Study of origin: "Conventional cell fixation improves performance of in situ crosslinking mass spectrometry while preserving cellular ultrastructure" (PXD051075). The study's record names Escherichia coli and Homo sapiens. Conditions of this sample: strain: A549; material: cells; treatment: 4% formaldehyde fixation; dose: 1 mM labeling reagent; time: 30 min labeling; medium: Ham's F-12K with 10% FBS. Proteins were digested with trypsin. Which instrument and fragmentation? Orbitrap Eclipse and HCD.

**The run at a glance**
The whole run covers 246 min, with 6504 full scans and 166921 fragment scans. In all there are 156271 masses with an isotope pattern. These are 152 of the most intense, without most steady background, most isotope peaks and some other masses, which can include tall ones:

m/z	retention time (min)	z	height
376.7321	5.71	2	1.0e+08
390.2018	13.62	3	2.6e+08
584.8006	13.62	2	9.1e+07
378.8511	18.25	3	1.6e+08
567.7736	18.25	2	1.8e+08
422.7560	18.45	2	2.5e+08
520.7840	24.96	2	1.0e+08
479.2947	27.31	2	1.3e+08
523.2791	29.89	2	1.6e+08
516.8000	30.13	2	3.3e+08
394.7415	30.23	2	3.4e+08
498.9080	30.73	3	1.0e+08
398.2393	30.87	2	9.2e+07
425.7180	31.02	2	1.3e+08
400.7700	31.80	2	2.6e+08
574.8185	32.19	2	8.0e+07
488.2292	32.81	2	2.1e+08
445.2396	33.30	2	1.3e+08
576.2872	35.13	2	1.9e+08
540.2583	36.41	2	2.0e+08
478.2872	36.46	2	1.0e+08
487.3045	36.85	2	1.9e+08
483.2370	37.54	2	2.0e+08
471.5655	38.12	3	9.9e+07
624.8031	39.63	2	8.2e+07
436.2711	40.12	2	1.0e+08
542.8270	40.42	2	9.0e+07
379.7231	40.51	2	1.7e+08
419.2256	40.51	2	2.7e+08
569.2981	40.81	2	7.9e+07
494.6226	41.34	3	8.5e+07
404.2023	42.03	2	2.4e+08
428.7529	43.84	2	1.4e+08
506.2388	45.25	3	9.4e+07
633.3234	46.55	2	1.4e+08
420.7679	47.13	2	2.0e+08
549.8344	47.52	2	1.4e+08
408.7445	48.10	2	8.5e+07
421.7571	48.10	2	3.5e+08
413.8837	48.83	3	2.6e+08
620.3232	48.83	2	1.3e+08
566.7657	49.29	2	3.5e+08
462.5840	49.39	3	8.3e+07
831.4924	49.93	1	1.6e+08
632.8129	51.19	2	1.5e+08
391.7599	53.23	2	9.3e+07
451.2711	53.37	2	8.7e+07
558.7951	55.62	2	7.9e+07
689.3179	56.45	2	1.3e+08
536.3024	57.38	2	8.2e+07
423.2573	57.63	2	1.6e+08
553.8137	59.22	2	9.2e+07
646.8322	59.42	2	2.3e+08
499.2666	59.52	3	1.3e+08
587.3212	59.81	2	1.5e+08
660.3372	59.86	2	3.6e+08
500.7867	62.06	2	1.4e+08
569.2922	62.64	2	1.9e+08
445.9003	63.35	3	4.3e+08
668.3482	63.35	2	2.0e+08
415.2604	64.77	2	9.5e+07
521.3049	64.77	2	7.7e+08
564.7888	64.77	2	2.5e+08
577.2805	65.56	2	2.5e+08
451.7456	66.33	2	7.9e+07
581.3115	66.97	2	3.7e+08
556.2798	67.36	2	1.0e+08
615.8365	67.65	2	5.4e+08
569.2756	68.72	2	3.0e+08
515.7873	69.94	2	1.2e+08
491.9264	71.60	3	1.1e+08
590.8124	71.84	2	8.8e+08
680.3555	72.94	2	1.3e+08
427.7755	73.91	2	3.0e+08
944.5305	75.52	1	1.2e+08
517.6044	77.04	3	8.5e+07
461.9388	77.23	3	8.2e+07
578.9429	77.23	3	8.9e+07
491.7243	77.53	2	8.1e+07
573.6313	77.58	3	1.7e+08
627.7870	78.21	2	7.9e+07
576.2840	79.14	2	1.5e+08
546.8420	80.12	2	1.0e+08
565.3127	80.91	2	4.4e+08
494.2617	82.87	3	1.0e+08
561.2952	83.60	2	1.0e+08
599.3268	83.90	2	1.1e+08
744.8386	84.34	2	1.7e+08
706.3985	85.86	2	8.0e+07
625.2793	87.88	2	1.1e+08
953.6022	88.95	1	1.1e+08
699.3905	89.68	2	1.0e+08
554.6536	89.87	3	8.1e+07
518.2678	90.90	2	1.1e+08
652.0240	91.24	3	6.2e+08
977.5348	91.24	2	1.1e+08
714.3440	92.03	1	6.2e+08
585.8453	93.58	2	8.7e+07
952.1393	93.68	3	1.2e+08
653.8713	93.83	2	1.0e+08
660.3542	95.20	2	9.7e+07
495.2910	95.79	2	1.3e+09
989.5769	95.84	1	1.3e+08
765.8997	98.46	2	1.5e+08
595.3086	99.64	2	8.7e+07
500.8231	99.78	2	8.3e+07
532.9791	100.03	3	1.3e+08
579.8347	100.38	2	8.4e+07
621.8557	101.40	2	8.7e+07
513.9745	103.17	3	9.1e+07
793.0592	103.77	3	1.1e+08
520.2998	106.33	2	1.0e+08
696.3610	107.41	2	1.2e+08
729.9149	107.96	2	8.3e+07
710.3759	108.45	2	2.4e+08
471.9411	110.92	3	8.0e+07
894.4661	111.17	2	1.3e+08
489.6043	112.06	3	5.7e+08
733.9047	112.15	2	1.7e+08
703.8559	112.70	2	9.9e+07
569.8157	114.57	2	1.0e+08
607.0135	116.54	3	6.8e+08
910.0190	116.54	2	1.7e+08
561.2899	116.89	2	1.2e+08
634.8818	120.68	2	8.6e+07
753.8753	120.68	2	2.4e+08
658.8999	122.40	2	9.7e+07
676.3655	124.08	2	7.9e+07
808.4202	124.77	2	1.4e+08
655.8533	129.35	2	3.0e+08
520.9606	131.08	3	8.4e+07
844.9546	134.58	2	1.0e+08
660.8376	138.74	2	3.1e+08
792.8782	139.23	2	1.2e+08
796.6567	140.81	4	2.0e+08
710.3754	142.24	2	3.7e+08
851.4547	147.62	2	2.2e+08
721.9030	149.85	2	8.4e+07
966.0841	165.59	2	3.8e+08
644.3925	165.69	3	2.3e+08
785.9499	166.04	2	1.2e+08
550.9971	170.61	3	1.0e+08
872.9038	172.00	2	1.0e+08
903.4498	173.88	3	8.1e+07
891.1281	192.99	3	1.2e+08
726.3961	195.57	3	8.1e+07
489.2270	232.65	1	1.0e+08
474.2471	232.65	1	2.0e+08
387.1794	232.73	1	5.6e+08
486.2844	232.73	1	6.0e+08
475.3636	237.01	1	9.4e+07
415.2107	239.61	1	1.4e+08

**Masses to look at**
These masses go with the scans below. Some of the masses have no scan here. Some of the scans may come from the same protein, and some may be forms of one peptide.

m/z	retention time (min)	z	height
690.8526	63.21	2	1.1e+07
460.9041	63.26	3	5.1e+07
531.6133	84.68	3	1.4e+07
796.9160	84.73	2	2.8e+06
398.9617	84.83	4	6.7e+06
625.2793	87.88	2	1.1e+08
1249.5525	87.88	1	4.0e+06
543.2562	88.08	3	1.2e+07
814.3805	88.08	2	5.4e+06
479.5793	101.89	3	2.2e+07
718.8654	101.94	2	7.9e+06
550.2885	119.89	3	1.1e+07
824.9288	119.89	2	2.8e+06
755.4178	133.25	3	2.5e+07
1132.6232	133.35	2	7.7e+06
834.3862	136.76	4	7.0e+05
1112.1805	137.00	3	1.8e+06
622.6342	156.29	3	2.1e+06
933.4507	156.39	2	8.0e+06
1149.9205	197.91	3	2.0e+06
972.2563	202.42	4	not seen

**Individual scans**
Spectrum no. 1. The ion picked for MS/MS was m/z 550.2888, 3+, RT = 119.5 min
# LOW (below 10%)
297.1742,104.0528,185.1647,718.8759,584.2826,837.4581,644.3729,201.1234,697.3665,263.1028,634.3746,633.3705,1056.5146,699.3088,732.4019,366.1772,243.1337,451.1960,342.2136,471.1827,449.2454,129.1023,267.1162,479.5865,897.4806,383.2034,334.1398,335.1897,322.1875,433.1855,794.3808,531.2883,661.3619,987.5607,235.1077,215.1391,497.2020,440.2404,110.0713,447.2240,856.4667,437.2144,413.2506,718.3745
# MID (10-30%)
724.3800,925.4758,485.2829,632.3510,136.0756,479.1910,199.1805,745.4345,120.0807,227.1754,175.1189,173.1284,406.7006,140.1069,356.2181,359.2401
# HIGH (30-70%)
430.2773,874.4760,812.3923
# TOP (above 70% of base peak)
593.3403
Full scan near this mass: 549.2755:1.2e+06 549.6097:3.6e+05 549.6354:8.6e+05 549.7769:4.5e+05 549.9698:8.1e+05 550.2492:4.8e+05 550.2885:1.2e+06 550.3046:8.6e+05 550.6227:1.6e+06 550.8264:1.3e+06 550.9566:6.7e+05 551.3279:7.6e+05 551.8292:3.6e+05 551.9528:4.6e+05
Explained peaks:
y1 +R: 175.1189
y2 +K[Propionyl]: 359.2401
y3 +A: 430.2773
y4 +Y: 593.3403
y4(2+): 297.1742
y5 +M: 724.3800
y6 +L: 837.4581
b3 +LDH: 366.1772
b5 +K[Propionyl]F: 697.3665
b6 +D: 812.3923
b6(2+): 406.7006
b7 +L: 925.4758
b8 +M: 1056.5146
y2-NH3: 342.2136
y3-NH3: 413.2506
b6-H2O: 794.3808
a2: 201.1234
a7: 897.4806
int(YA): 235.1077
int(FD): 263.1028
int(HK[Propionyl]): 322.1875
int(DHK[Propionyl]): 437.2144
int(K[Propionyl]FD): 447.2240
int(DHK[Propionyl]F): 584.2826
immonium M: 104.0528
immonium H: 110.0713
immonium F: 120.0807
immonium Y: 136.0756
Possible identities:
* LDHK[Propionyl]FDLMYAK[Propionyl]R 90%

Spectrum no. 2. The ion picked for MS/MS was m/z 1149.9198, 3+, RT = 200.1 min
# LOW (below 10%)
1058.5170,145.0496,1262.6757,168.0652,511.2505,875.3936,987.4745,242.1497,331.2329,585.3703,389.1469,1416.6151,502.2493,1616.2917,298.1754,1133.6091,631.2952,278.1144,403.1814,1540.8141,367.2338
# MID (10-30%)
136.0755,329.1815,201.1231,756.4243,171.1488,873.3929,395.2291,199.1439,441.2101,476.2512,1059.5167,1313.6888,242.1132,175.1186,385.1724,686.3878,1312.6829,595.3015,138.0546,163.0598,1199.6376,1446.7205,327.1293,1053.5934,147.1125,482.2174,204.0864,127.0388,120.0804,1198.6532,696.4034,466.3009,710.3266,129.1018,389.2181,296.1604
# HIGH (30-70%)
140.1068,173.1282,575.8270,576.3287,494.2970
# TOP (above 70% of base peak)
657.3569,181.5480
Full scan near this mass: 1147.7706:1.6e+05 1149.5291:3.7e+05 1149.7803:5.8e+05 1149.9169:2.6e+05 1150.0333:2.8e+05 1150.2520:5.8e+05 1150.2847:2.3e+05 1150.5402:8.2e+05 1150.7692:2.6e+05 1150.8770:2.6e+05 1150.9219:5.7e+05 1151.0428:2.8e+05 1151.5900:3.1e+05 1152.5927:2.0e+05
Explained peaks:
y1 +K: 147.1125
y3 +LA: 331.2329
y7: 657.3569
y8 +V: 756.4243
y11 +PTV: 1053.5934
y12(2+) +P: 575.8270
b2 +SI: 201.1231
b3 +Q: 329.1815
b4 +F: 476.2512
y1-H2O: 129.1018
y12-NH3: 1133.6091
a2: 173.1282
int(PPT): 296.1604
int(PTV): 298.1754
int(PGGD): 327.1293
int(IQF): 389.2181
int(PPTV): 395.2291
int(PPTVV): 494.2970
int(PGGDLA): 511.2505
int(PTGFK[Propionyl]V): 686.3878
immonium F: 120.0804
immonium Y: 136.0755
y12(2+)+i: 576.3287
Possible identities:
* SIQFVDWC[Carbamidomethyl]PTGFK[Propionyl]VGINYQPPTVVPGGDLAK isolated at M+1 40%

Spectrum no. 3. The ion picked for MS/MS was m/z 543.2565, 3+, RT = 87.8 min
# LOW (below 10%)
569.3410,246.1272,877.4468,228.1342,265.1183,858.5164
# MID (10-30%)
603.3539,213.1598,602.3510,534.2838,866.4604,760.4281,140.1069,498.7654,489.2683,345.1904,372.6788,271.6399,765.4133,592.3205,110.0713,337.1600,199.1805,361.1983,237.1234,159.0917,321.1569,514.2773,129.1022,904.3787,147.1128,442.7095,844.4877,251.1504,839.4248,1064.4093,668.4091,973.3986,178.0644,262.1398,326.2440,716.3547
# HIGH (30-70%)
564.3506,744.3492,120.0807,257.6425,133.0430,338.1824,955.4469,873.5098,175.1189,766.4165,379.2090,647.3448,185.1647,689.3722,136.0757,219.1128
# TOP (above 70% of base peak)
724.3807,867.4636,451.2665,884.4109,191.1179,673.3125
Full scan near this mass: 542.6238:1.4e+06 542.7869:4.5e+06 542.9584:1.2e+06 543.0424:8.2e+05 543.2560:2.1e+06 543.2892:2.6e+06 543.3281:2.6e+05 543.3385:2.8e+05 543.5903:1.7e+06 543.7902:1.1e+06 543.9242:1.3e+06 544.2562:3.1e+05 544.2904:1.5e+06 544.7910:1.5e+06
Explained peaks:
y1 +R: 175.1189
y2 +Y: 338.1824
y3 +L: 451.2665
y4 +L: 564.3506
y5 +C[Carbamidomethyl]: 724.3807
y6 +C[Carbamidomethyl]: 884.4109
y6(2+): 442.7095
y7 +A: 955.4469
b3 +HGK[Propionyl]: 379.2090
b4(2+) +Y: 271.6399
b5 +M: 673.3125
b5(2+): 337.1600
b6 +A: 744.3492
b6(2+): 372.6788
b7 +C[Carbamidomethyl]: 904.3787
b8 +C[Carbamidomethyl]: 1064.4093
y2-NH3: 321.1569
b3-H2O: 361.1983
a6: 716.3547
immonium H: 110.0713
immonium C(cam): 133.0430
immonium Y: 136.0757
Possible identities:
* HGK[Propionyl]YMAC[Carbamidomethyl]C[Carbamidomethyl]LLYR 90%

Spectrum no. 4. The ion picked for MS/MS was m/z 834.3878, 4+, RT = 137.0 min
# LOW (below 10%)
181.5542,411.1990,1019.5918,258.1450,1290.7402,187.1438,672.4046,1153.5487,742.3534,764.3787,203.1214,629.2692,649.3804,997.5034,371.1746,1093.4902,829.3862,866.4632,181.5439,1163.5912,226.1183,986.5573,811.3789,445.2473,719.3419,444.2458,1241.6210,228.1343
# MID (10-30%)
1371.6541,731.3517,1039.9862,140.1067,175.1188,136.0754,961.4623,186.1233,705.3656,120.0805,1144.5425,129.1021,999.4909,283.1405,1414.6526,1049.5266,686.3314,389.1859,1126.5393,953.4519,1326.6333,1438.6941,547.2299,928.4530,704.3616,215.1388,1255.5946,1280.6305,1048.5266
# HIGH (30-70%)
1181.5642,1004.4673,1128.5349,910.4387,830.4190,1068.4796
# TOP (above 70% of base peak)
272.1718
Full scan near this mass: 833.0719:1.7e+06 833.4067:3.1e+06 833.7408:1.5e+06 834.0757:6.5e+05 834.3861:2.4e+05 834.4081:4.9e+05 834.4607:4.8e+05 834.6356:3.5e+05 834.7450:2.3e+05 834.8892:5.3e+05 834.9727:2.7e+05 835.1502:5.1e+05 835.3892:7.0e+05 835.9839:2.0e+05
Explained peaks:
y1 +R: 175.1188
y2 +P: 272.1718
y4 +C[Carbamidomethyl]D: 547.2299
y5 +K[Propionyl]: 731.3517
y6 +V: 830.4190
y7 +M: 961.4623
y11: 1371.6541
y11(2+): 686.3314
b5: 629.2692
b6 +L: 742.3534
b7 +S: 829.3862
b8 +V: 928.4530
b9 +A: 999.4909
b10 +E: 1128.5349
b11 +I: 1241.6210
b14(2+) +TNA: 764.3787
b7-H2O: 811.3789
b8-H2O: 910.4387
b13-H2O: 1438.6941
int(IT-CO): 187.1438
int(IT): 215.1388
int(SVA): 258.1450
int(PAN): 283.1405
int(PANQ): 411.1990
immonium F: 120.0805
immonium Y: 136.0754
Possible identities:
* AYHEQLSVAEITNAC[Carbamidomethyl]FEPANQMVK[Propionyl]C[Carbamidomethyl]DPR 90%

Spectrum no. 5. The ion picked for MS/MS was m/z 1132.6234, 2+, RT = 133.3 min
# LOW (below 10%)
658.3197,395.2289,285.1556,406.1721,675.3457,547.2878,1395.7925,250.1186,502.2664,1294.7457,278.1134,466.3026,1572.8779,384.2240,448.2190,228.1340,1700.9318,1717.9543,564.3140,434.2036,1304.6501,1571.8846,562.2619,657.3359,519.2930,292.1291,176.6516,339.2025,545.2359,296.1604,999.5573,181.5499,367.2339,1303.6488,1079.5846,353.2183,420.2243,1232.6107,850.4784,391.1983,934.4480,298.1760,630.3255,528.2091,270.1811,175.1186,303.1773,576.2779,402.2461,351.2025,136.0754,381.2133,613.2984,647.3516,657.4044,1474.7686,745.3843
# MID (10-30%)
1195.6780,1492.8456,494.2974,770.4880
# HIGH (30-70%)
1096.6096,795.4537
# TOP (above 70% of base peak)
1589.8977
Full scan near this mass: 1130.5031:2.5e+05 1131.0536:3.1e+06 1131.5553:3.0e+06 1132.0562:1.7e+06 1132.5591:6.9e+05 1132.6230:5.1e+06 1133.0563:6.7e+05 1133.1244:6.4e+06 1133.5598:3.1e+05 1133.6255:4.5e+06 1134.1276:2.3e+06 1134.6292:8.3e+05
Explained peaks:
y1 +R: 175.1186
y2 +Q: 303.1773
y3 +V: 402.2461
y5 +AK[Propionyl]: 657.4044
y6 +L: 770.4880
y9 +GGD: 999.5573
y10 +P: 1096.6096
y11 +V: 1195.6780
y12 +V: 1294.7457
y13 +T: 1395.7925
y14 +P: 1492.8456
y15 +P: 1589.8977
y15(2+): 795.4537
y16 +Q: 1717.9543
b3 +VGI: 270.1811
b4 +N: 384.2240
b5 +Y: 547.2878
b6 +Q: 675.3457
y10-NH3: 1079.5846
y15-H2O: 1571.8846
y15-NH3: 1572.8779
y16-NH3: 1700.9318
y16-H2O(2+): 850.4784
b6-H2O: 657.3359
b6-NH3: 658.3197
a5: 519.2930
a6: 647.3516
int(IN): 228.1340
int(NY-CO): 250.1186
int(NY): 278.1134
int(GIN): 285.1556
int(YQ): 292.1291
int(PPT): 296.1604
int(PTV): 298.1760
int(VVPG): 353.2183
int(INY): 391.1983
int(PPTV): 395.2289
int(NYQ): 406.1721
int(GINY): 448.2190
int(PPTVV): 494.2974
immonium Y: 136.0754
Possible identities:
* VGINYQPPTVVPGGDLAK[Propionyl]VQR 90%

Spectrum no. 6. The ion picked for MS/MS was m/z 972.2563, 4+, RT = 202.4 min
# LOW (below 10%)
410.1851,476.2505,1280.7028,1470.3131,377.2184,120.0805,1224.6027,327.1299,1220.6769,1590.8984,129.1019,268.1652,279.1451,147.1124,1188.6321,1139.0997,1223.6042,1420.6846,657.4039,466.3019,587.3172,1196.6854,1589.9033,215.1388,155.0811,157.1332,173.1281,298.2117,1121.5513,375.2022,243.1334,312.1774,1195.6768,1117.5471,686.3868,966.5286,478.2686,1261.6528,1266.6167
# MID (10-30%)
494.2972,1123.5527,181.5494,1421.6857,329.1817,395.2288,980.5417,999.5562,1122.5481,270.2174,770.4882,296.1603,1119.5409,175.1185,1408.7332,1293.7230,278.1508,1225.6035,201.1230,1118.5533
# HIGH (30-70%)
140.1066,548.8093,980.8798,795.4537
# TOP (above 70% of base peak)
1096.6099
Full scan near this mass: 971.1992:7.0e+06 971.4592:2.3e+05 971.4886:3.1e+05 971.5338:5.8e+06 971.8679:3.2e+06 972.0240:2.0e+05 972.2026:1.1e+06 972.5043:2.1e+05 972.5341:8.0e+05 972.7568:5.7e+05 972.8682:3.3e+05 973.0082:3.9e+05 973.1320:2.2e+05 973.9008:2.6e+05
Explained peaks: none
Possible identities: unidentified

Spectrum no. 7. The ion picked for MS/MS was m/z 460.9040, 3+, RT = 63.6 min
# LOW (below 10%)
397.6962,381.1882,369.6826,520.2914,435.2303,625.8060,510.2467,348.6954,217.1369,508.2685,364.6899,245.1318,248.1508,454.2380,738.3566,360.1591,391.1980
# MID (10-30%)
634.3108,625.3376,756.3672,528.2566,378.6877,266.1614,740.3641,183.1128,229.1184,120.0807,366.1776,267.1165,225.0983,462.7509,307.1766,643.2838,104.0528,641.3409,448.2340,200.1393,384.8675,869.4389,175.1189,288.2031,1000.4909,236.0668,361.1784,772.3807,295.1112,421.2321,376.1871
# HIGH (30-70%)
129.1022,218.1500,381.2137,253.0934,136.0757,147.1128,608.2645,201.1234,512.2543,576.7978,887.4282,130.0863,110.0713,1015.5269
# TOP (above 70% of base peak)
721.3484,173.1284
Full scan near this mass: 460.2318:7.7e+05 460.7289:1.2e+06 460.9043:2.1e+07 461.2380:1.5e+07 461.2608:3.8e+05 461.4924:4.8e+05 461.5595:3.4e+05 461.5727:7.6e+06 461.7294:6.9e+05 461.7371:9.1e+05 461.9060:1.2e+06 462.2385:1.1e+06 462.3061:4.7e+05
Explained peaks:
y1 +K: 147.1128
y2 +A: 218.1500
y3 +Y: 381.2137
y4 +M: 512.2543
y5 +L: 625.3376
y6 +D: 740.3641
y7 +F: 887.4282
y8 +K: 1015.5269
y8(2+): 508.2685
y9(2+) +H: 576.7978
y9(3+): 384.8675
y10(2+) +D: 634.3108
b2 +LD: 229.1184
b3 +H: 366.1776
b5 +KF: 641.3409
b6 +D: 756.3672
b6(2+): 378.6877
b7(2+) +L: 435.2303
b8 +M: 1000.4909
y1-H2O: 129.1022
y1-NH3: 130.0863
y2-H2O: 200.1393
b6-H2O: 738.3566
b6-H2O(2+): 369.6826
a2: 201.1234
int(LM-CO): 217.1369
int(DH-CO): 225.0983
int(LM): 245.1318
int(DH): 253.0934
int(HK): 266.1614
int(MY-CO): 267.1165
int(MY): 295.1112
int(DLM): 360.1591
int(FDL): 376.1871
int(DHK): 381.1882
int(KFD): 391.1980
int(DHKF): 528.2566
immonium M: 104.0528
immonium H: 110.0713
immonium F: 120.0807
immonium Y: 136.0757
Possible identities:
* LDHKFDLMYAK 99%

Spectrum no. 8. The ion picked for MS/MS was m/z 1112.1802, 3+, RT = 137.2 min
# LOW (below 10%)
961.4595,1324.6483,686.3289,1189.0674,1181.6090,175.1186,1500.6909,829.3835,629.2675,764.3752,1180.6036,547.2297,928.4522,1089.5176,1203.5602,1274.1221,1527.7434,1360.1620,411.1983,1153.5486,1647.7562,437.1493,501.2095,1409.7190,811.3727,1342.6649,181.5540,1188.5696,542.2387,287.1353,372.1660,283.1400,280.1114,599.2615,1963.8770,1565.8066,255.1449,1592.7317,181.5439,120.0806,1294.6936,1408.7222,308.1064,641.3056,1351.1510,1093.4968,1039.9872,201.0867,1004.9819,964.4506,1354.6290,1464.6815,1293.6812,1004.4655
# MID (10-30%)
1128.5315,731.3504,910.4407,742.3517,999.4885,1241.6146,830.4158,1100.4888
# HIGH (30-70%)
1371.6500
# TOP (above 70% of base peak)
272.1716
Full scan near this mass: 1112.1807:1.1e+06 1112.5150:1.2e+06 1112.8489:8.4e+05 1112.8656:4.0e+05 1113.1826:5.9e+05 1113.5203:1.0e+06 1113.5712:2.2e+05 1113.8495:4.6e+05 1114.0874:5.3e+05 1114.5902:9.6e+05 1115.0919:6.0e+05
Same neutral mass as scan 4, in a different charge state and at about the same time. Recurring here: scan 4's y1, y2, y4, y5, y6, y7, y11 and y11(2+).
Explained peaks:
y1 +R: 175.1186
y2 +P: 272.1716
y4 +C[Carbamidomethyl]D: 547.2297
y5 +K[Propionyl]: 731.3504
y6 +V: 830.4158
y7 +M: 961.4595
y8 +Q: 1089.5176
y9 +N: 1203.5602
y11 +PA: 1371.6500
y11(2+): 686.3289
y12 +E: 1500.6909
y13 +F: 1647.7562
b3 +AYH: 372.1660
b4 +E: 501.2095
b5 +Q: 629.2675
b6 +L: 742.3517
b7 +S: 829.3835
b8 +V: 928.4522
b9 +A: 999.4885
b10 +E: 1128.5315
b11 +I: 1241.6146
b12 +T: 1342.6649
b14 +NA: 1527.7434
b14(2+): 764.3752
b17 +C[Carbamidomethyl]FE: 1963.8770
y2-NH3: 255.1449
y11-NH3: 1354.6290
b7-H2O: 811.3727
b8-H2O: 910.4407
b12-H2O: 1324.6483
int(AE): 201.0867
int(C[Carbamidomethyl]F-CO): 280.1114
int(PAN): 283.1400
int(TNA): 287.1353
int(C[Carbamidomethyl]F): 308.1064
int(PANQ): 411.1983
int(C[Carbamidomethyl]FE): 437.1493
int(PANQM): 542.2387
int(PANQMV): 641.3056
immonium F: 120.0806
Possible identities:
* AYHEQLSVAEITNAC[Carbamidomethyl]FEPANQMVK[Propionyl]C[Carbamidomethyl]DPR 90%

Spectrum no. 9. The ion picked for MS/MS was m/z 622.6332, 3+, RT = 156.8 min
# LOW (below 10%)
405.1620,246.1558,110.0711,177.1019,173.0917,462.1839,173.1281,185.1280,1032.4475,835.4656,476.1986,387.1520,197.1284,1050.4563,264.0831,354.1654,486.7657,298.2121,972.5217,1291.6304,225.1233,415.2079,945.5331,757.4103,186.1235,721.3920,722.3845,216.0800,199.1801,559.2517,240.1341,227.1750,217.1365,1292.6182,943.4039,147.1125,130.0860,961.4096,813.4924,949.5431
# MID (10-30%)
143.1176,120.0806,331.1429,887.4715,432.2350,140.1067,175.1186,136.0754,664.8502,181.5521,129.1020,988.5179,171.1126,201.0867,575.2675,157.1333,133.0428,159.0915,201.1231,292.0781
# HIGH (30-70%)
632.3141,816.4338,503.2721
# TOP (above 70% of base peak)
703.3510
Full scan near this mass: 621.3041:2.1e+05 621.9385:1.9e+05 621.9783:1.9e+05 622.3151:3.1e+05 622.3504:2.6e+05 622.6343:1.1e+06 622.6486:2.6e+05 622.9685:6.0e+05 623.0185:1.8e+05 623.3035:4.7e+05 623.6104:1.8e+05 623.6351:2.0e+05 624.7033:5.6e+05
Explained peaks:
y1 +R: 175.1186
y2 +A: 246.1558
y3 +W: 432.2350
y4 +A: 503.2721
y5 +E: 632.3141
y6 +A: 703.3510
y7 +I: 816.4338
y8 +A: 887.4715
y9 +T: 988.5179
y12 +SN[Deamidated]T: 1291.6304
b2 +AV: 171.1126
b3 +C[Carbamidomethyl]: 331.1429
b4 +M: 462.1839
b5 +L: 575.2675
b10: 1050.4563
y3-NH3: 415.2079
b9-H2O: 961.4096
b10-H2O: 1032.4475
a2: 143.1176
int(AI-CO): 157.1333
int(TA): 173.0917
int(LS-CO): 173.1281
int(AI): 185.1280
int(AE): 201.0867
int(LS): 201.1231
int(C[Carbamidomethyl]M-CO): 264.0831
int(C[Carbamidomethyl]M): 292.0781
int(C[Carbamidomethyl]ML): 405.1620
immonium C(cam): 133.0428
immonium W: 159.0915
Possible identities:
* AVC[Carbamidomethyl]MLSN[Deamidated]TTAIAEAWAR 95%

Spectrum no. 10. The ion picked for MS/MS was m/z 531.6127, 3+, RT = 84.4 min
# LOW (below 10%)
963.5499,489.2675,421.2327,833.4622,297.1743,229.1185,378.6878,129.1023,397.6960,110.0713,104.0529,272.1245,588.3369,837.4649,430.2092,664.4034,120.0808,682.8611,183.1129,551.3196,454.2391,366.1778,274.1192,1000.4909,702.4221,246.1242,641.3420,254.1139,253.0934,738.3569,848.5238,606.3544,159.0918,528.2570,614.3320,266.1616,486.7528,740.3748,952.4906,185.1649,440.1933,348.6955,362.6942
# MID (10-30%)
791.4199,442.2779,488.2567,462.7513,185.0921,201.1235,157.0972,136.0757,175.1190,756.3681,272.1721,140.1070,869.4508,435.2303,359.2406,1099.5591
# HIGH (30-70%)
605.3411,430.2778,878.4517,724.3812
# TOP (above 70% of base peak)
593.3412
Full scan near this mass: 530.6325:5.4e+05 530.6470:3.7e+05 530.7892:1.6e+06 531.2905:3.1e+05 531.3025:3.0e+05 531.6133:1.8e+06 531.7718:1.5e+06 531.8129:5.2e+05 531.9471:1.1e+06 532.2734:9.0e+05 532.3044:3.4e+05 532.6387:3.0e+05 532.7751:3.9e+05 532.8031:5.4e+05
Compared with scan 1, this peptide measures about 56.03 Da lighter. The peaks in common include that scan's b3, y1, y2, y3, y4, y4(2+), y5 and y6. Shifted by that mass, divided by the ion's charge: scan 1's b5 to 641.3420, b6 to 756.3681, b6(2+) to 378.6878, b7 to 869.4508, b8 to 1000.4909.
Explained peaks:
y1 +R: 175.1190
y2 +K[Propionyl]: 359.2406
y3 +A: 430.2778
y4 +Y: 593.3412
y4(2+): 297.1743
y5 +M: 724.3812
y5(2+): 362.6942
y6 +L: 837.4649
y7 +D: 952.4906
y8 +F: 1099.5591
y9(2+) +K: 614.3320
y10(2+) +H: 682.8611
y11(2+) +D: 740.3748
b2 +LD: 229.1185
b3 +H: 366.1778
b5 +KF: 641.3420
b6 +D: 756.3681
b6(2+): 378.6878
b7 +L: 869.4508
b7(2+): 435.2303
b8 +M: 1000.4909
b6-H2O: 738.3569
a2: 201.1235
int(DH): 253.0934
int(HK): 266.1616
int(DHKF): 528.2570
immonium M: 104.0529
immonium H: 110.0713
immonium F: 120.0808
immonium Y: 136.0757
Possible identities:
* LDHKFDLMYAK[Propionyl]R 90%

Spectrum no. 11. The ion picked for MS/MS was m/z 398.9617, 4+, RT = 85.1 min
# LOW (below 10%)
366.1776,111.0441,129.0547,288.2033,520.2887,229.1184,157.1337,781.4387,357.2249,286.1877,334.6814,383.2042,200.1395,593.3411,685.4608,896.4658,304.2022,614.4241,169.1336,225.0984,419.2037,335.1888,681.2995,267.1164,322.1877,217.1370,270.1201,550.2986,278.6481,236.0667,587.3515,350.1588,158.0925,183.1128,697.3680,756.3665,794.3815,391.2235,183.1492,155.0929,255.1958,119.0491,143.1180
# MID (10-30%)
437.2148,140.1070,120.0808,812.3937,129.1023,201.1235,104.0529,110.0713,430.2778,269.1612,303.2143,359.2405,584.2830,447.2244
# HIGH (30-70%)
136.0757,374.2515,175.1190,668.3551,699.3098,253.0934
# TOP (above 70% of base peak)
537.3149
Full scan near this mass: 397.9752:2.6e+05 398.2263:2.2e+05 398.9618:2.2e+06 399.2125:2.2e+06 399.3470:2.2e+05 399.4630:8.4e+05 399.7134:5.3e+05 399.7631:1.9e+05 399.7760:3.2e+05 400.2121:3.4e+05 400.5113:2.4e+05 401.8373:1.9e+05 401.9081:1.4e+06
The same neutral mass as scan 10, at another charge. A modification may sit on another residue here, which would move the fragments between the two sites. Shared peaks include that scan's b2, b3 and y1.
Explained peaks:
y1 +R: 175.1190
y2 +K: 303.2143
y3 +A: 374.2515
y4 +Y: 537.3149
y4(2+): 269.1612
y5 +M: 668.3551
y5(2+): 334.6814
y6 +L: 781.4387
y6(2+): 391.2235
y7 +D: 896.4658
b2 +LD: 229.1184
b3 +H: 366.1776
b4 +K[Propionyl]: 550.2986
b5 +F: 697.3680
b6 +D: 812.3937
y1-NH3: 158.0925
y2-NH3: 286.1877
y3-NH3: 357.2249
y4-NH3: 520.2887
b6-H2O: 794.3815
a2: 201.1235
int(AK): 200.1395
int(DH-CO): 225.0984
int(DH): 253.0934
int(HK[Propionyl]): 322.1877
int(DHK[Propionyl]): 437.2148
int(K[Propionyl]FD): 447.2244
int(DHK[Propionyl]F): 584.2830
immonium M: 104.0529
immonium H: 110.0713
immonium F: 120.0808
immonium Y: 136.0757
Possible identities:
* LDHK[Propionyl]FDLMYAKR 90%

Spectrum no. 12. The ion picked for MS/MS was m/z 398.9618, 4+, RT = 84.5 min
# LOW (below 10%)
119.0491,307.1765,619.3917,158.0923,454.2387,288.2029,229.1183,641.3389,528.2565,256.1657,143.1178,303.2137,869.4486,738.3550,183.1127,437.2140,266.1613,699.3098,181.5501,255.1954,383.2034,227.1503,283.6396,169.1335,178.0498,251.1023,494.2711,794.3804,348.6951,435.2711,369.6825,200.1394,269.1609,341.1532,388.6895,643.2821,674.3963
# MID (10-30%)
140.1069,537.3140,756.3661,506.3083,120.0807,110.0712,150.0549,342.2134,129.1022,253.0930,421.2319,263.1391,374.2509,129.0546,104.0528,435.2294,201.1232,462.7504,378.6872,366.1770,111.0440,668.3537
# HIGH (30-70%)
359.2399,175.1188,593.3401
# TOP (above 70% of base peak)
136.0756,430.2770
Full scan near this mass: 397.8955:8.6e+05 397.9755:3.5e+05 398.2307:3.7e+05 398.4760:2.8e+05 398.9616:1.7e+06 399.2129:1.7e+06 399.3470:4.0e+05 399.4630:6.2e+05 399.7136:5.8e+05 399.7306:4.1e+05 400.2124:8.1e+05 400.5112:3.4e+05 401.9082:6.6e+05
The same precursor as scan 11. A modification may sit on another residue here, which would move the fragments between the two sites. Shared peaks include scan 11's b2, b3 and y1.
Explained peaks:
y1 +R: 175.1188
y2 +K[Propionyl]: 359.2399
y3 +A: 430.2770
y4 +Y: 593.3401
b2 +LD: 229.1183
b3 +H: 366.1770
b4 +K: 494.2711
b5 +F: 641.3389
b6 +D: 756.3661
b6(2+): 378.6872
b7 +L: 869.4486
b7(2+): 435.2294
y1-NH3: 158.0923
y2-NH3: 342.2134
b6-H2O: 738.3550
b6-H2O(2+): 369.6825
a2: 201.1232
int(DH): 253.0930
int(AK[Propionyl]): 256.1657
int(HK): 266.1613
int(DHKF): 528.2565
immonium M: 104.0528
immonium H: 110.0712
immonium F: 120.0807
immonium Y: 136.0756
Possible identities:
* LDHKFDLMYAK[Propionyl]R 90%

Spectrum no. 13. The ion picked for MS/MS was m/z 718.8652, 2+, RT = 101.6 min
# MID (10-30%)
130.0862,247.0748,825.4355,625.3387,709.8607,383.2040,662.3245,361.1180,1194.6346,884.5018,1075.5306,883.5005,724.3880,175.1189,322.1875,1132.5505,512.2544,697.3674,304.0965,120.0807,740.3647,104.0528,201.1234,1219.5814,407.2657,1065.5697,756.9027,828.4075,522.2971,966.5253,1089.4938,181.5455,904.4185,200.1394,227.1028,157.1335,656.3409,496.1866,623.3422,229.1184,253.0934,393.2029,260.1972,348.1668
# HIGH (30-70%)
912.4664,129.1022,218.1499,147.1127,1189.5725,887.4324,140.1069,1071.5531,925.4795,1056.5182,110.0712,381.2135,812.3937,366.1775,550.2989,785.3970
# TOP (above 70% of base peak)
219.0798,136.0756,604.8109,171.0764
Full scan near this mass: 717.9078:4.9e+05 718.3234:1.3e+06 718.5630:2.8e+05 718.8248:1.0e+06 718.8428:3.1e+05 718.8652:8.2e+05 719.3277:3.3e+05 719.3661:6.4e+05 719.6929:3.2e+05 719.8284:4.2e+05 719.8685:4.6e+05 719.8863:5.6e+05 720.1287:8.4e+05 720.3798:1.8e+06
Relative to scan 7, the neutral mass is about 56.03 Da heavier. Shared peaks include that scan's b3, y1, y2, y3, y4, y5, y6 and y7. Shifted by that mass, divided by the ion's charge: that scan's b5 to 697.3674, b6 to 812.3937, b8 to 1056.5182, y8 to 1071.5531, y9(2+) to 604.8109.
Explained peaks:
y1 +K: 147.1127
y2 +A: 218.1499
y3 +Y: 381.2135
y4 +M: 512.2544
y5 +L: 625.3387
y6 +D: 740.3647
y7 +F: 887.4324
y8 +K[Propionyl]: 1071.5531
y9(2+) +H: 604.8109
y10(2+) +D: 662.3245
b2 +LD: 229.1184
b3 +H: 366.1775
b4 +K[Propionyl]: 550.2989
b5 +F: 697.3674
b6 +D: 812.3937
b7 +L: 925.4795
b8 +M: 1056.5182
b9 +Y: 1219.5814
y1-H2O: 129.1022
y1-NH3: 130.0862
y2-H2O: 200.1394
b3-H2O: 348.1668
a2: 201.1234
precursor-H2O(2+): 709.8607
int(DH): 253.0934
int(HK[Propionyl]): 322.1875
immonium M: 104.0528
immonium H: 110.0712
immonium F: 120.0807
immonium Y: 136.0756
Possible identities:
* LDHK[Propionyl]FDLMYAK 90%

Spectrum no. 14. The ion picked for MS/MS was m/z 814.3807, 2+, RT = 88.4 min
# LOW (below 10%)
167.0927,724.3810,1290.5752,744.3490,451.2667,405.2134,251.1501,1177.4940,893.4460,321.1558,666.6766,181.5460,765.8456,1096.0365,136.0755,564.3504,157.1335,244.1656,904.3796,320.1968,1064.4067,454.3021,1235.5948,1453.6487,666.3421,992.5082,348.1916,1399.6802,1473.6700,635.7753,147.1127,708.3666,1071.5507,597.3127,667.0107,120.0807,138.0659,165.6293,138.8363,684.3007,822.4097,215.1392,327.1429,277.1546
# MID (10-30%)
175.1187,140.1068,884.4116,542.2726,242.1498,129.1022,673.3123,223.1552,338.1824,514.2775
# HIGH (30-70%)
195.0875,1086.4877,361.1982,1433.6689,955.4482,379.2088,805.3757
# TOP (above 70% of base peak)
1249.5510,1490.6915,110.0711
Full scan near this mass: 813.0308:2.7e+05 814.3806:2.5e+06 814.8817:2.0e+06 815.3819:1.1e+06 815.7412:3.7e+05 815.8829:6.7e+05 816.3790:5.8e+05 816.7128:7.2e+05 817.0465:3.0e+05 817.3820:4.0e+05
Same neutral mass as scan 3, in a different charge state. The peaks in common include scan 3's b8, y1, y2, y3, y4, y5, y6 and y7.
Explained peaks:
y1 +R: 175.1187
y2 +Y: 338.1824
y3 +L: 451.2667
y4 +L: 564.3504
y5 +C[Carbamidomethyl]: 724.3810
y6 +C[Carbamidomethyl]: 884.4116
y7 +A: 955.4482
y8 +M: 1086.4877
y9 +Y: 1249.5510
y10 +K[Propionyl]: 1433.6689
y11 +G: 1490.6915
b2 +HG: 195.0875
b3 +K[Propionyl]: 379.2088
b4 +Y: 542.2726
b5 +M: 673.3123
b6 +A: 744.3490
b7 +C[Carbamidomethyl]: 904.3796
b8 +C[Carbamidomethyl]: 1064.4067
b9 +L: 1177.4940
b10 +L: 1290.5752
b11 +Y: 1453.6487
y2-NH3: 321.1558
y11-NH3: 1473.6700
b3-H2O: 361.1982
a2: 167.0927
a4: 514.2775
precursor-H2O(2+): 805.3757
int(GK[Propionyl]): 242.1498
int(LY): 277.1546
int(K[Propionyl]Y-CO): 320.1968
int(K[Propionyl]Y): 348.1916
int(GK[Propionyl]Y): 405.2134
immonium H: 110.0711
immonium Y: 136.0755
Possible identities:
* HGK[Propionyl]YMAC[Carbamidomethyl]C[Carbamidomethyl]LLYR 90%

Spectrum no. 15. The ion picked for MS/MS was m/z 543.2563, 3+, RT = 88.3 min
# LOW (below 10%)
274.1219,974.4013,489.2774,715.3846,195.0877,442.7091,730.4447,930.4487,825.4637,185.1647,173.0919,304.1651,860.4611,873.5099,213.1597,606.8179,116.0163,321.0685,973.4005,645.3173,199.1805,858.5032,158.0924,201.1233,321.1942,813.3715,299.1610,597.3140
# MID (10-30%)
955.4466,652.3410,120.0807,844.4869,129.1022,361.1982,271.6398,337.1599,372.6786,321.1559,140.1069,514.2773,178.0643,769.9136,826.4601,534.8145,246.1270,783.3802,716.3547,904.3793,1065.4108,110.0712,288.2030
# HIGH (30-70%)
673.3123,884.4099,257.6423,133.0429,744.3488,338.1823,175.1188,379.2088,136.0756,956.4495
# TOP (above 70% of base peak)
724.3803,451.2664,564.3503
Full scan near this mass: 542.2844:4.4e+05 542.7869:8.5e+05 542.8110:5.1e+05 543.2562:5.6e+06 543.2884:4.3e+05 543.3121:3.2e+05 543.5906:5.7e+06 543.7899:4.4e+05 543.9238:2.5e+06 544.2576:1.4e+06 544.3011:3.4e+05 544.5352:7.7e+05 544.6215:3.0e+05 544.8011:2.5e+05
The same neutral mass as scan 14, in a different charge state and at about the same time. Recurring here: scan 14's b7, y1, y2, y3, y4, y5, y6 and y7.
Explained peaks:
y1 +R: 175.1188
y2 +Y: 338.1823
y3 +L: 451.2664
y4 +L: 564.3503
y5 +C[Carbamidomethyl]: 724.3803
y6 +C[Carbamidomethyl]: 884.4099
y6(2+): 442.7091
y7 +A: 955.4466
b2 +HG: 195.0877
b3 +K[Propionyl]: 379.2088
b4(2+) +Y: 271.6398
b5 +M: 673.3123
b5(2+): 337.1599
b6 +A: 744.3488
b6(2+): 372.6786
b7 +C[Carbamidomethyl]: 904.3793
y1-NH3: 158.0924
y2-NH3: 321.1559
b3-H2O: 361.1982
a5: 645.3173
a6: 716.3547
int(C[Carbamidomethyl]L-CO): 246.1270
int(C[Carbamidomethyl]L): 274.1219
int(C[Carbamidomethyl]C[Carbamidomethyl]): 321.0685
immonium H: 110.0712
immonium C(cam): 133.0429
immonium Y: 136.0756
y7+i: 956.4495
Possible identities:
* HGK[Propionyl]YMAC[Carbamidomethyl]C[Carbamidomethyl]LLYR 90%

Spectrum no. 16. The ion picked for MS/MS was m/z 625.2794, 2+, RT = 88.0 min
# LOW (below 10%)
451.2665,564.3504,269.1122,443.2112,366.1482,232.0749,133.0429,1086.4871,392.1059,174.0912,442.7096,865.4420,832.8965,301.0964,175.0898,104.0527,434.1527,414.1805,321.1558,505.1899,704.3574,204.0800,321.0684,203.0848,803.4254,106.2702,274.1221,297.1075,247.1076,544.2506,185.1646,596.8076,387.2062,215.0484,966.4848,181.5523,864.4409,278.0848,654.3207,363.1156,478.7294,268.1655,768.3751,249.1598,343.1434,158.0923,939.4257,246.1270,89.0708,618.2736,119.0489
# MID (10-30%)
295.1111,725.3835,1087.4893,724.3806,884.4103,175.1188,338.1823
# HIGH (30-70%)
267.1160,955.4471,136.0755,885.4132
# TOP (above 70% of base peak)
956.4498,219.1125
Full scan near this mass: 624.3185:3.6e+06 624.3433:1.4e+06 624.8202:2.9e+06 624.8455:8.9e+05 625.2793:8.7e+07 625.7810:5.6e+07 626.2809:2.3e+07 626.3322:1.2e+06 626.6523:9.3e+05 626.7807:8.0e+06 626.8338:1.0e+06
Relative to scan 14, this peptide measures about 378.20 Da lighter. Shared peaks include scan 14's y1, y2, y3, y4, y5, y6, y7 and y8. Shifted by that mass: scan 14's b5 to 295.1111 (b2 here), b6 to 366.1482 (b3 here).
Explained peaks:
y1 +R: 175.1188
y2 +Y: 338.1823
y3 +L: 451.2665
y4 +L: 564.3504
y5 +C[Carbamidomethyl]: 724.3806
y6 +C[Carbamidomethyl]: 884.4103
y6(2+): 442.7096
y7 +A: 955.4471
y8 +M: 1086.4871
b2 +YM: 295.1111
b3 +A: 366.1482
y1-NH3: 158.0923
y2-NH3: 321.1558
a2: 267.1160
int(MA-CO): 175.0898
int(MA): 203.0848
int(AC[Carbamidomethyl]-CO): 204.0800
int(AC[Carbamidomethyl]): 232.0749
int(C[Carbamidomethyl]L-CO): 246.1270
int(C[Carbamidomethyl]L): 274.1221
int(C[Carbamidomethyl]C[Carbamidomethyl]): 321.0684
int(MAC[Carbamidomethyl]): 363.1156
int(C[Carbamidomethyl]LL): 387.2062
int(AC[Carbamidomethyl]C[Carbamidomethyl]): 392.1059
int(C[Carbamidomethyl]C[Carbamidomethyl]L): 434.1527
int(AC[Carbamidomethyl]C[Carbamidomethyl]L): 505.1899
immonium M: 104.0527
immonium C(cam): 133.0429
immonium Y: 136.0755
Possible identities:
* YMAC[Carbamidomethyl]C[Carbamidomethyl]LLYR 99%

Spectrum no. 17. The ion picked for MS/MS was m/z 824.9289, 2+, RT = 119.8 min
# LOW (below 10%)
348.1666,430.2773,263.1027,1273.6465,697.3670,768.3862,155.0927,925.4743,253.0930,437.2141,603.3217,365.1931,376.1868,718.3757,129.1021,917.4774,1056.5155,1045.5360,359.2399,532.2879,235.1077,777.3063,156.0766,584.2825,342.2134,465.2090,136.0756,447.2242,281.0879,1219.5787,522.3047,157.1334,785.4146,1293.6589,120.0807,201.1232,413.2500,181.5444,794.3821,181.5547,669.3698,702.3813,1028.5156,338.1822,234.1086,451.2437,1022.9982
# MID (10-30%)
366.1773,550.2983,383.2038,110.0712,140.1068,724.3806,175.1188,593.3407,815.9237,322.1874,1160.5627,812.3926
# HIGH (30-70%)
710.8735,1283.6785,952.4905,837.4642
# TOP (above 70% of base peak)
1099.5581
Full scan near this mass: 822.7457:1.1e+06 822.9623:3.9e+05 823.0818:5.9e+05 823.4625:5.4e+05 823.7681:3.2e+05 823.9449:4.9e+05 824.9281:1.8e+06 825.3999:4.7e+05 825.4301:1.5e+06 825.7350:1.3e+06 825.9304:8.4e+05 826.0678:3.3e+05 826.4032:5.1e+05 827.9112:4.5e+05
The same neutral mass as scan 1, in a different charge state and at about the same time. Shared peaks include scan 1's b7, b8, y1, y2, y3, y4, y5 and y6.
Explained peaks:
y1 +R: 175.1188
y2 +K[Propionyl]: 359.2399
y3 +A: 430.2773
y4 +Y: 593.3407
y5 +M: 724.3806
y6 +L: 837.4642
y7 +D: 952.4905
y8 +F: 1099.5581
y9 +K[Propionyl]: 1283.6785
y10(2+) +H: 710.8735
y11(2+) +D: 768.3862
b3 +LDH: 366.1773
b4 +K[Propionyl]: 550.2983
b5 +F: 697.3670
b6 +D: 812.3926
b7 +L: 925.4743
b8 +M: 1056.5155
b9 +Y: 1219.5787
y2-NH3: 342.2134
y3-NH3: 413.2500
b3-H2O: 348.1666
b4-H2O: 532.2879
b6-H2O: 794.3821
a2: 201.1232
a3: 338.1822
a4: 522.3047
a5: 669.3698
a8: 1028.5156
precursor-H2O(2+): 815.9237
int(YA): 235.1077
int(DH): 253.0930
int(FD): 263.1027
int(HK[Propionyl]): 322.1874
int(FDL): 376.1868
int(DHK[Propionyl]): 437.2141
int(K[Propionyl]FD): 447.2242
int(DHK[Propionyl]F): 584.2825
immonium H: 110.0712
immonium F: 120.0807
immonium Y: 136.0756
Possible identities:
* LDHK[Propionyl]FDLMYAK[Propionyl]R 90%

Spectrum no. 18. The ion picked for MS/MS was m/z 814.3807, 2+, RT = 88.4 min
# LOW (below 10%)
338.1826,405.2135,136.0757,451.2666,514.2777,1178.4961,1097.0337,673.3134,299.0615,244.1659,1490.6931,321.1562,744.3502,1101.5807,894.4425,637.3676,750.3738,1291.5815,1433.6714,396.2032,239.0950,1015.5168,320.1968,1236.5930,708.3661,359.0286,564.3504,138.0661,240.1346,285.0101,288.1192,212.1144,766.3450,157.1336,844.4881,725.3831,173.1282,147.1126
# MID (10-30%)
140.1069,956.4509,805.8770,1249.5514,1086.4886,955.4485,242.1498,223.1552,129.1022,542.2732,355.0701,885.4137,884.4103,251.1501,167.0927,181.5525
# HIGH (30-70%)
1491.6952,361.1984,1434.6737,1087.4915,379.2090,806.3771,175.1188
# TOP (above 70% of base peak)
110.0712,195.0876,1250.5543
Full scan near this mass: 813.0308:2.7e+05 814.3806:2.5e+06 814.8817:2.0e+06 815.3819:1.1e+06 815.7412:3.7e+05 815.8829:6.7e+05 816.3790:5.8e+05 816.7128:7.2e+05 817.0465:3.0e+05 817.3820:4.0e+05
The same precursor as scan 14 and at about the same time. The peaks in common include that scan's y3, y4, y6, y7, y8, y9, y10 and y11.
Explained peaks:
y1 +R: 175.1188
y2 +Y: 338.1826
y3 +L: 451.2666
y4 +L: 564.3504
y6 +C[Carbamidomethyl]C[Carbamidomethyl]: 884.4103
y7 +A: 955.4485
y8 +M: 1086.4886
y9 +Y: 1249.5514
y10 +K[Propionyl]: 1433.6714
y11 +G: 1490.6931
b2 +HG: 195.0876
b3 +K[Propionyl]: 379.2090
b4 +Y: 542.2732
b5 +M: 673.3134
b6 +A: 744.3502
y2-NH3: 321.1562
b3-H2O: 361.1984
a2: 167.0927
a4: 514.2777
int(GK[Propionyl]): 242.1498
int(GK[Propionyl]Y): 405.2135
immonium H: 110.0712
immonium Y: 136.0757
y6+i: 885.4137
Possible identities:
* HGK[Propionyl]YMAC[Carbamidomethyl]C[Carbamidomethyl]LLYR 90%

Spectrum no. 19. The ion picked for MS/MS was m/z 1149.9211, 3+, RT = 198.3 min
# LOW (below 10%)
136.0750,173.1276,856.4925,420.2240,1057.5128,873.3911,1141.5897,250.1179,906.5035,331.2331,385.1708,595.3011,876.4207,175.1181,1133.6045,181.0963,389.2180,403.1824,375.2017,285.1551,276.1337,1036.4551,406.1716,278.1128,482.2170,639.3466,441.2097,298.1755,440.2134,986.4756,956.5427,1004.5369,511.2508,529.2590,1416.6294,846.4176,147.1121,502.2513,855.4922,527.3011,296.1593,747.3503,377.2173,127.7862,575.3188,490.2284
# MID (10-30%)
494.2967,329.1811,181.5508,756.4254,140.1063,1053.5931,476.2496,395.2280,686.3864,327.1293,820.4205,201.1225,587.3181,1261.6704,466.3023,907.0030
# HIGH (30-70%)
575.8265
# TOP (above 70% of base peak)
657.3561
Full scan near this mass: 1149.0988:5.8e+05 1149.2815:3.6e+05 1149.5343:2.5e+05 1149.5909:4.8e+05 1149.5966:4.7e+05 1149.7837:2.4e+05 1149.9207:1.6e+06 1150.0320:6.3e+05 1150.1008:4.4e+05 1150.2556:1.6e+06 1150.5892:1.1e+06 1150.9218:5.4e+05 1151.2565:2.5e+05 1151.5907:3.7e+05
Explained peaks:
y1 +K: 147.1121
y3 +LA: 331.2331
y7: 657.3561
y8 +V: 756.4254
y9 +V: 855.4922
y10 +T: 956.5427
y11 +P: 1053.5931
y11(2+): 527.3011
y12(2+) +P: 575.8265
b2 +SI: 201.1225
b3 +Q: 329.1811
b4 +F: 476.2496
b5 +V: 575.3188
b7 +DW: 876.4207
b8 +C[Carbamidomethyl]: 1036.4551
y7-H2O: 639.3466
y13-NH3: 1261.6704
a2: 173.1276
int(NY-CO): 250.1179
int(QF): 276.1337
int(NY): 278.1128
int(GIN): 285.1551
int(PPT): 296.1593
int(PTV): 298.1755
int(PGGD): 327.1293
int(QFV): 375.2017
int(IQF): 389.2180
int(PPTV): 395.2280
int(NYQ): 406.1716
int(PGGDL): 440.2134
int(QFVD): 490.2284
int(PPTVV): 494.2967
int(PGGDLA): 511.2508
int(PTGFK[Propionyl]): 587.3181
int(PTGFK[Propionyl]V): 686.3864
immonium Y: 136.0750
y9+i: 856.4925
Possible identities:
* SIQFVDWC[Carbamidomethyl]PTGFK[Propionyl]VGINYQPPTVVPGGDLAK isolated at M+1 40%

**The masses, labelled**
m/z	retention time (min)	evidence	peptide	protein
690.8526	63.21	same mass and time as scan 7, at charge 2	LDHKFDLMYAK	TUBA1B (or a close relative)
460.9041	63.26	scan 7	LDHKFDLMYAK	TUBA1B (or a close relative)
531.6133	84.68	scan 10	LDHKFDLMYAK[Propionyl]R	TUBA1B (or a close relative)
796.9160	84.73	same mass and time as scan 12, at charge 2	LDHKFDLMYAK[Propionyl]R	TUBA1B (or a close relative)
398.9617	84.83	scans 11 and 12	LDHKFDLMYAK[Propionyl]R	TUBA1B (or a close relative)
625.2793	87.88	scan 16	YMAC[Carbamidomethyl]C[Carbamidomethyl]LLYR	TUBA1B (or a close relative)
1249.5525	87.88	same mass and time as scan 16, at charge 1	YMAC[Carbamidomethyl]C[Carbamidomethyl]LLYR	TUBA1B (or a close relative)
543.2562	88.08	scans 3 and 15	HGK[Propionyl]YMAC[Carbamidomethyl]C[Carbamidomethyl]LLYR	TUBA1B (or a close relative)
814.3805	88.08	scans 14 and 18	HGK[Propionyl]YMAC[Carbamidomethyl]C[Carbamidomethyl]LLYR	TUBA1B (or a close relative)
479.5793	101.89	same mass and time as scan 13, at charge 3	LDHK[Propionyl]FDLMYAK	TUBA1B (or a close relative)
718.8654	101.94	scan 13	LDHK[Propionyl]FDLMYAK	TUBA1B (or a close relative)
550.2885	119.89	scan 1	LDHK[Propionyl]FDLMYAK[Propionyl]R	TUBA1B (or a close relative)
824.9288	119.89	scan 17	LDHK[Propionyl]FDLMYAK[Propionyl]R	TUBA1B (or a close relative)
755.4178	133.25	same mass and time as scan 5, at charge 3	VGINYQPPTVVPGGDLAK[Propionyl]VQR	TUBA1B (or a close relative)
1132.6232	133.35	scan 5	VGINYQPPTVVPGGDLAK[Propionyl]VQR	TUBA1B (or a close relative)
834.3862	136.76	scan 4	AYHEQLSVAEITNAC[Carbamidomethyl]FEPANQMVK[Propionyl]C[Carbamidomethyl]DPR	TUBA1B (or a close relative)
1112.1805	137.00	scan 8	AYHEQLSVAEITNAC[Carbamidomethyl]FEPANQMVK[Propionyl]C[Carbamidomethyl]DPR	TUBA1B (or a close relative)
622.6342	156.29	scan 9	AVC[Carbamidomethyl]MLSN[Deamidated]TTAIAEAWAR	TUBA1B (or a close relative)
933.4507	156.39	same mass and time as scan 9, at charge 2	AVC[Carbamidomethyl]MLSN[Deamidated]TTAIAEAWAR	TUBA1B (or a close relative)
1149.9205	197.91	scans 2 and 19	SIQFVDWC[Carbamidomethyl]PTGFK[Propionyl]VGINYQPPTVVPGGDLAK isolated at M+1 (only a guess)	TUBA1B (or a close relative), if the peptide is right
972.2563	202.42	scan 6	unlabelled	-

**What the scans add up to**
- Scans 1, 3, 4, 5, 7, 8, 9, 10, 11, 12, 13, 14, 15, 16, 17 and 18: 7 peptides of Tubulin alpha-1B chain (TUBA1B, P68363). These scans cover residues 281-320 and 353-402 of its 451 residues. Each could also come from a close relative. Scans 2 and 19 may belong here too.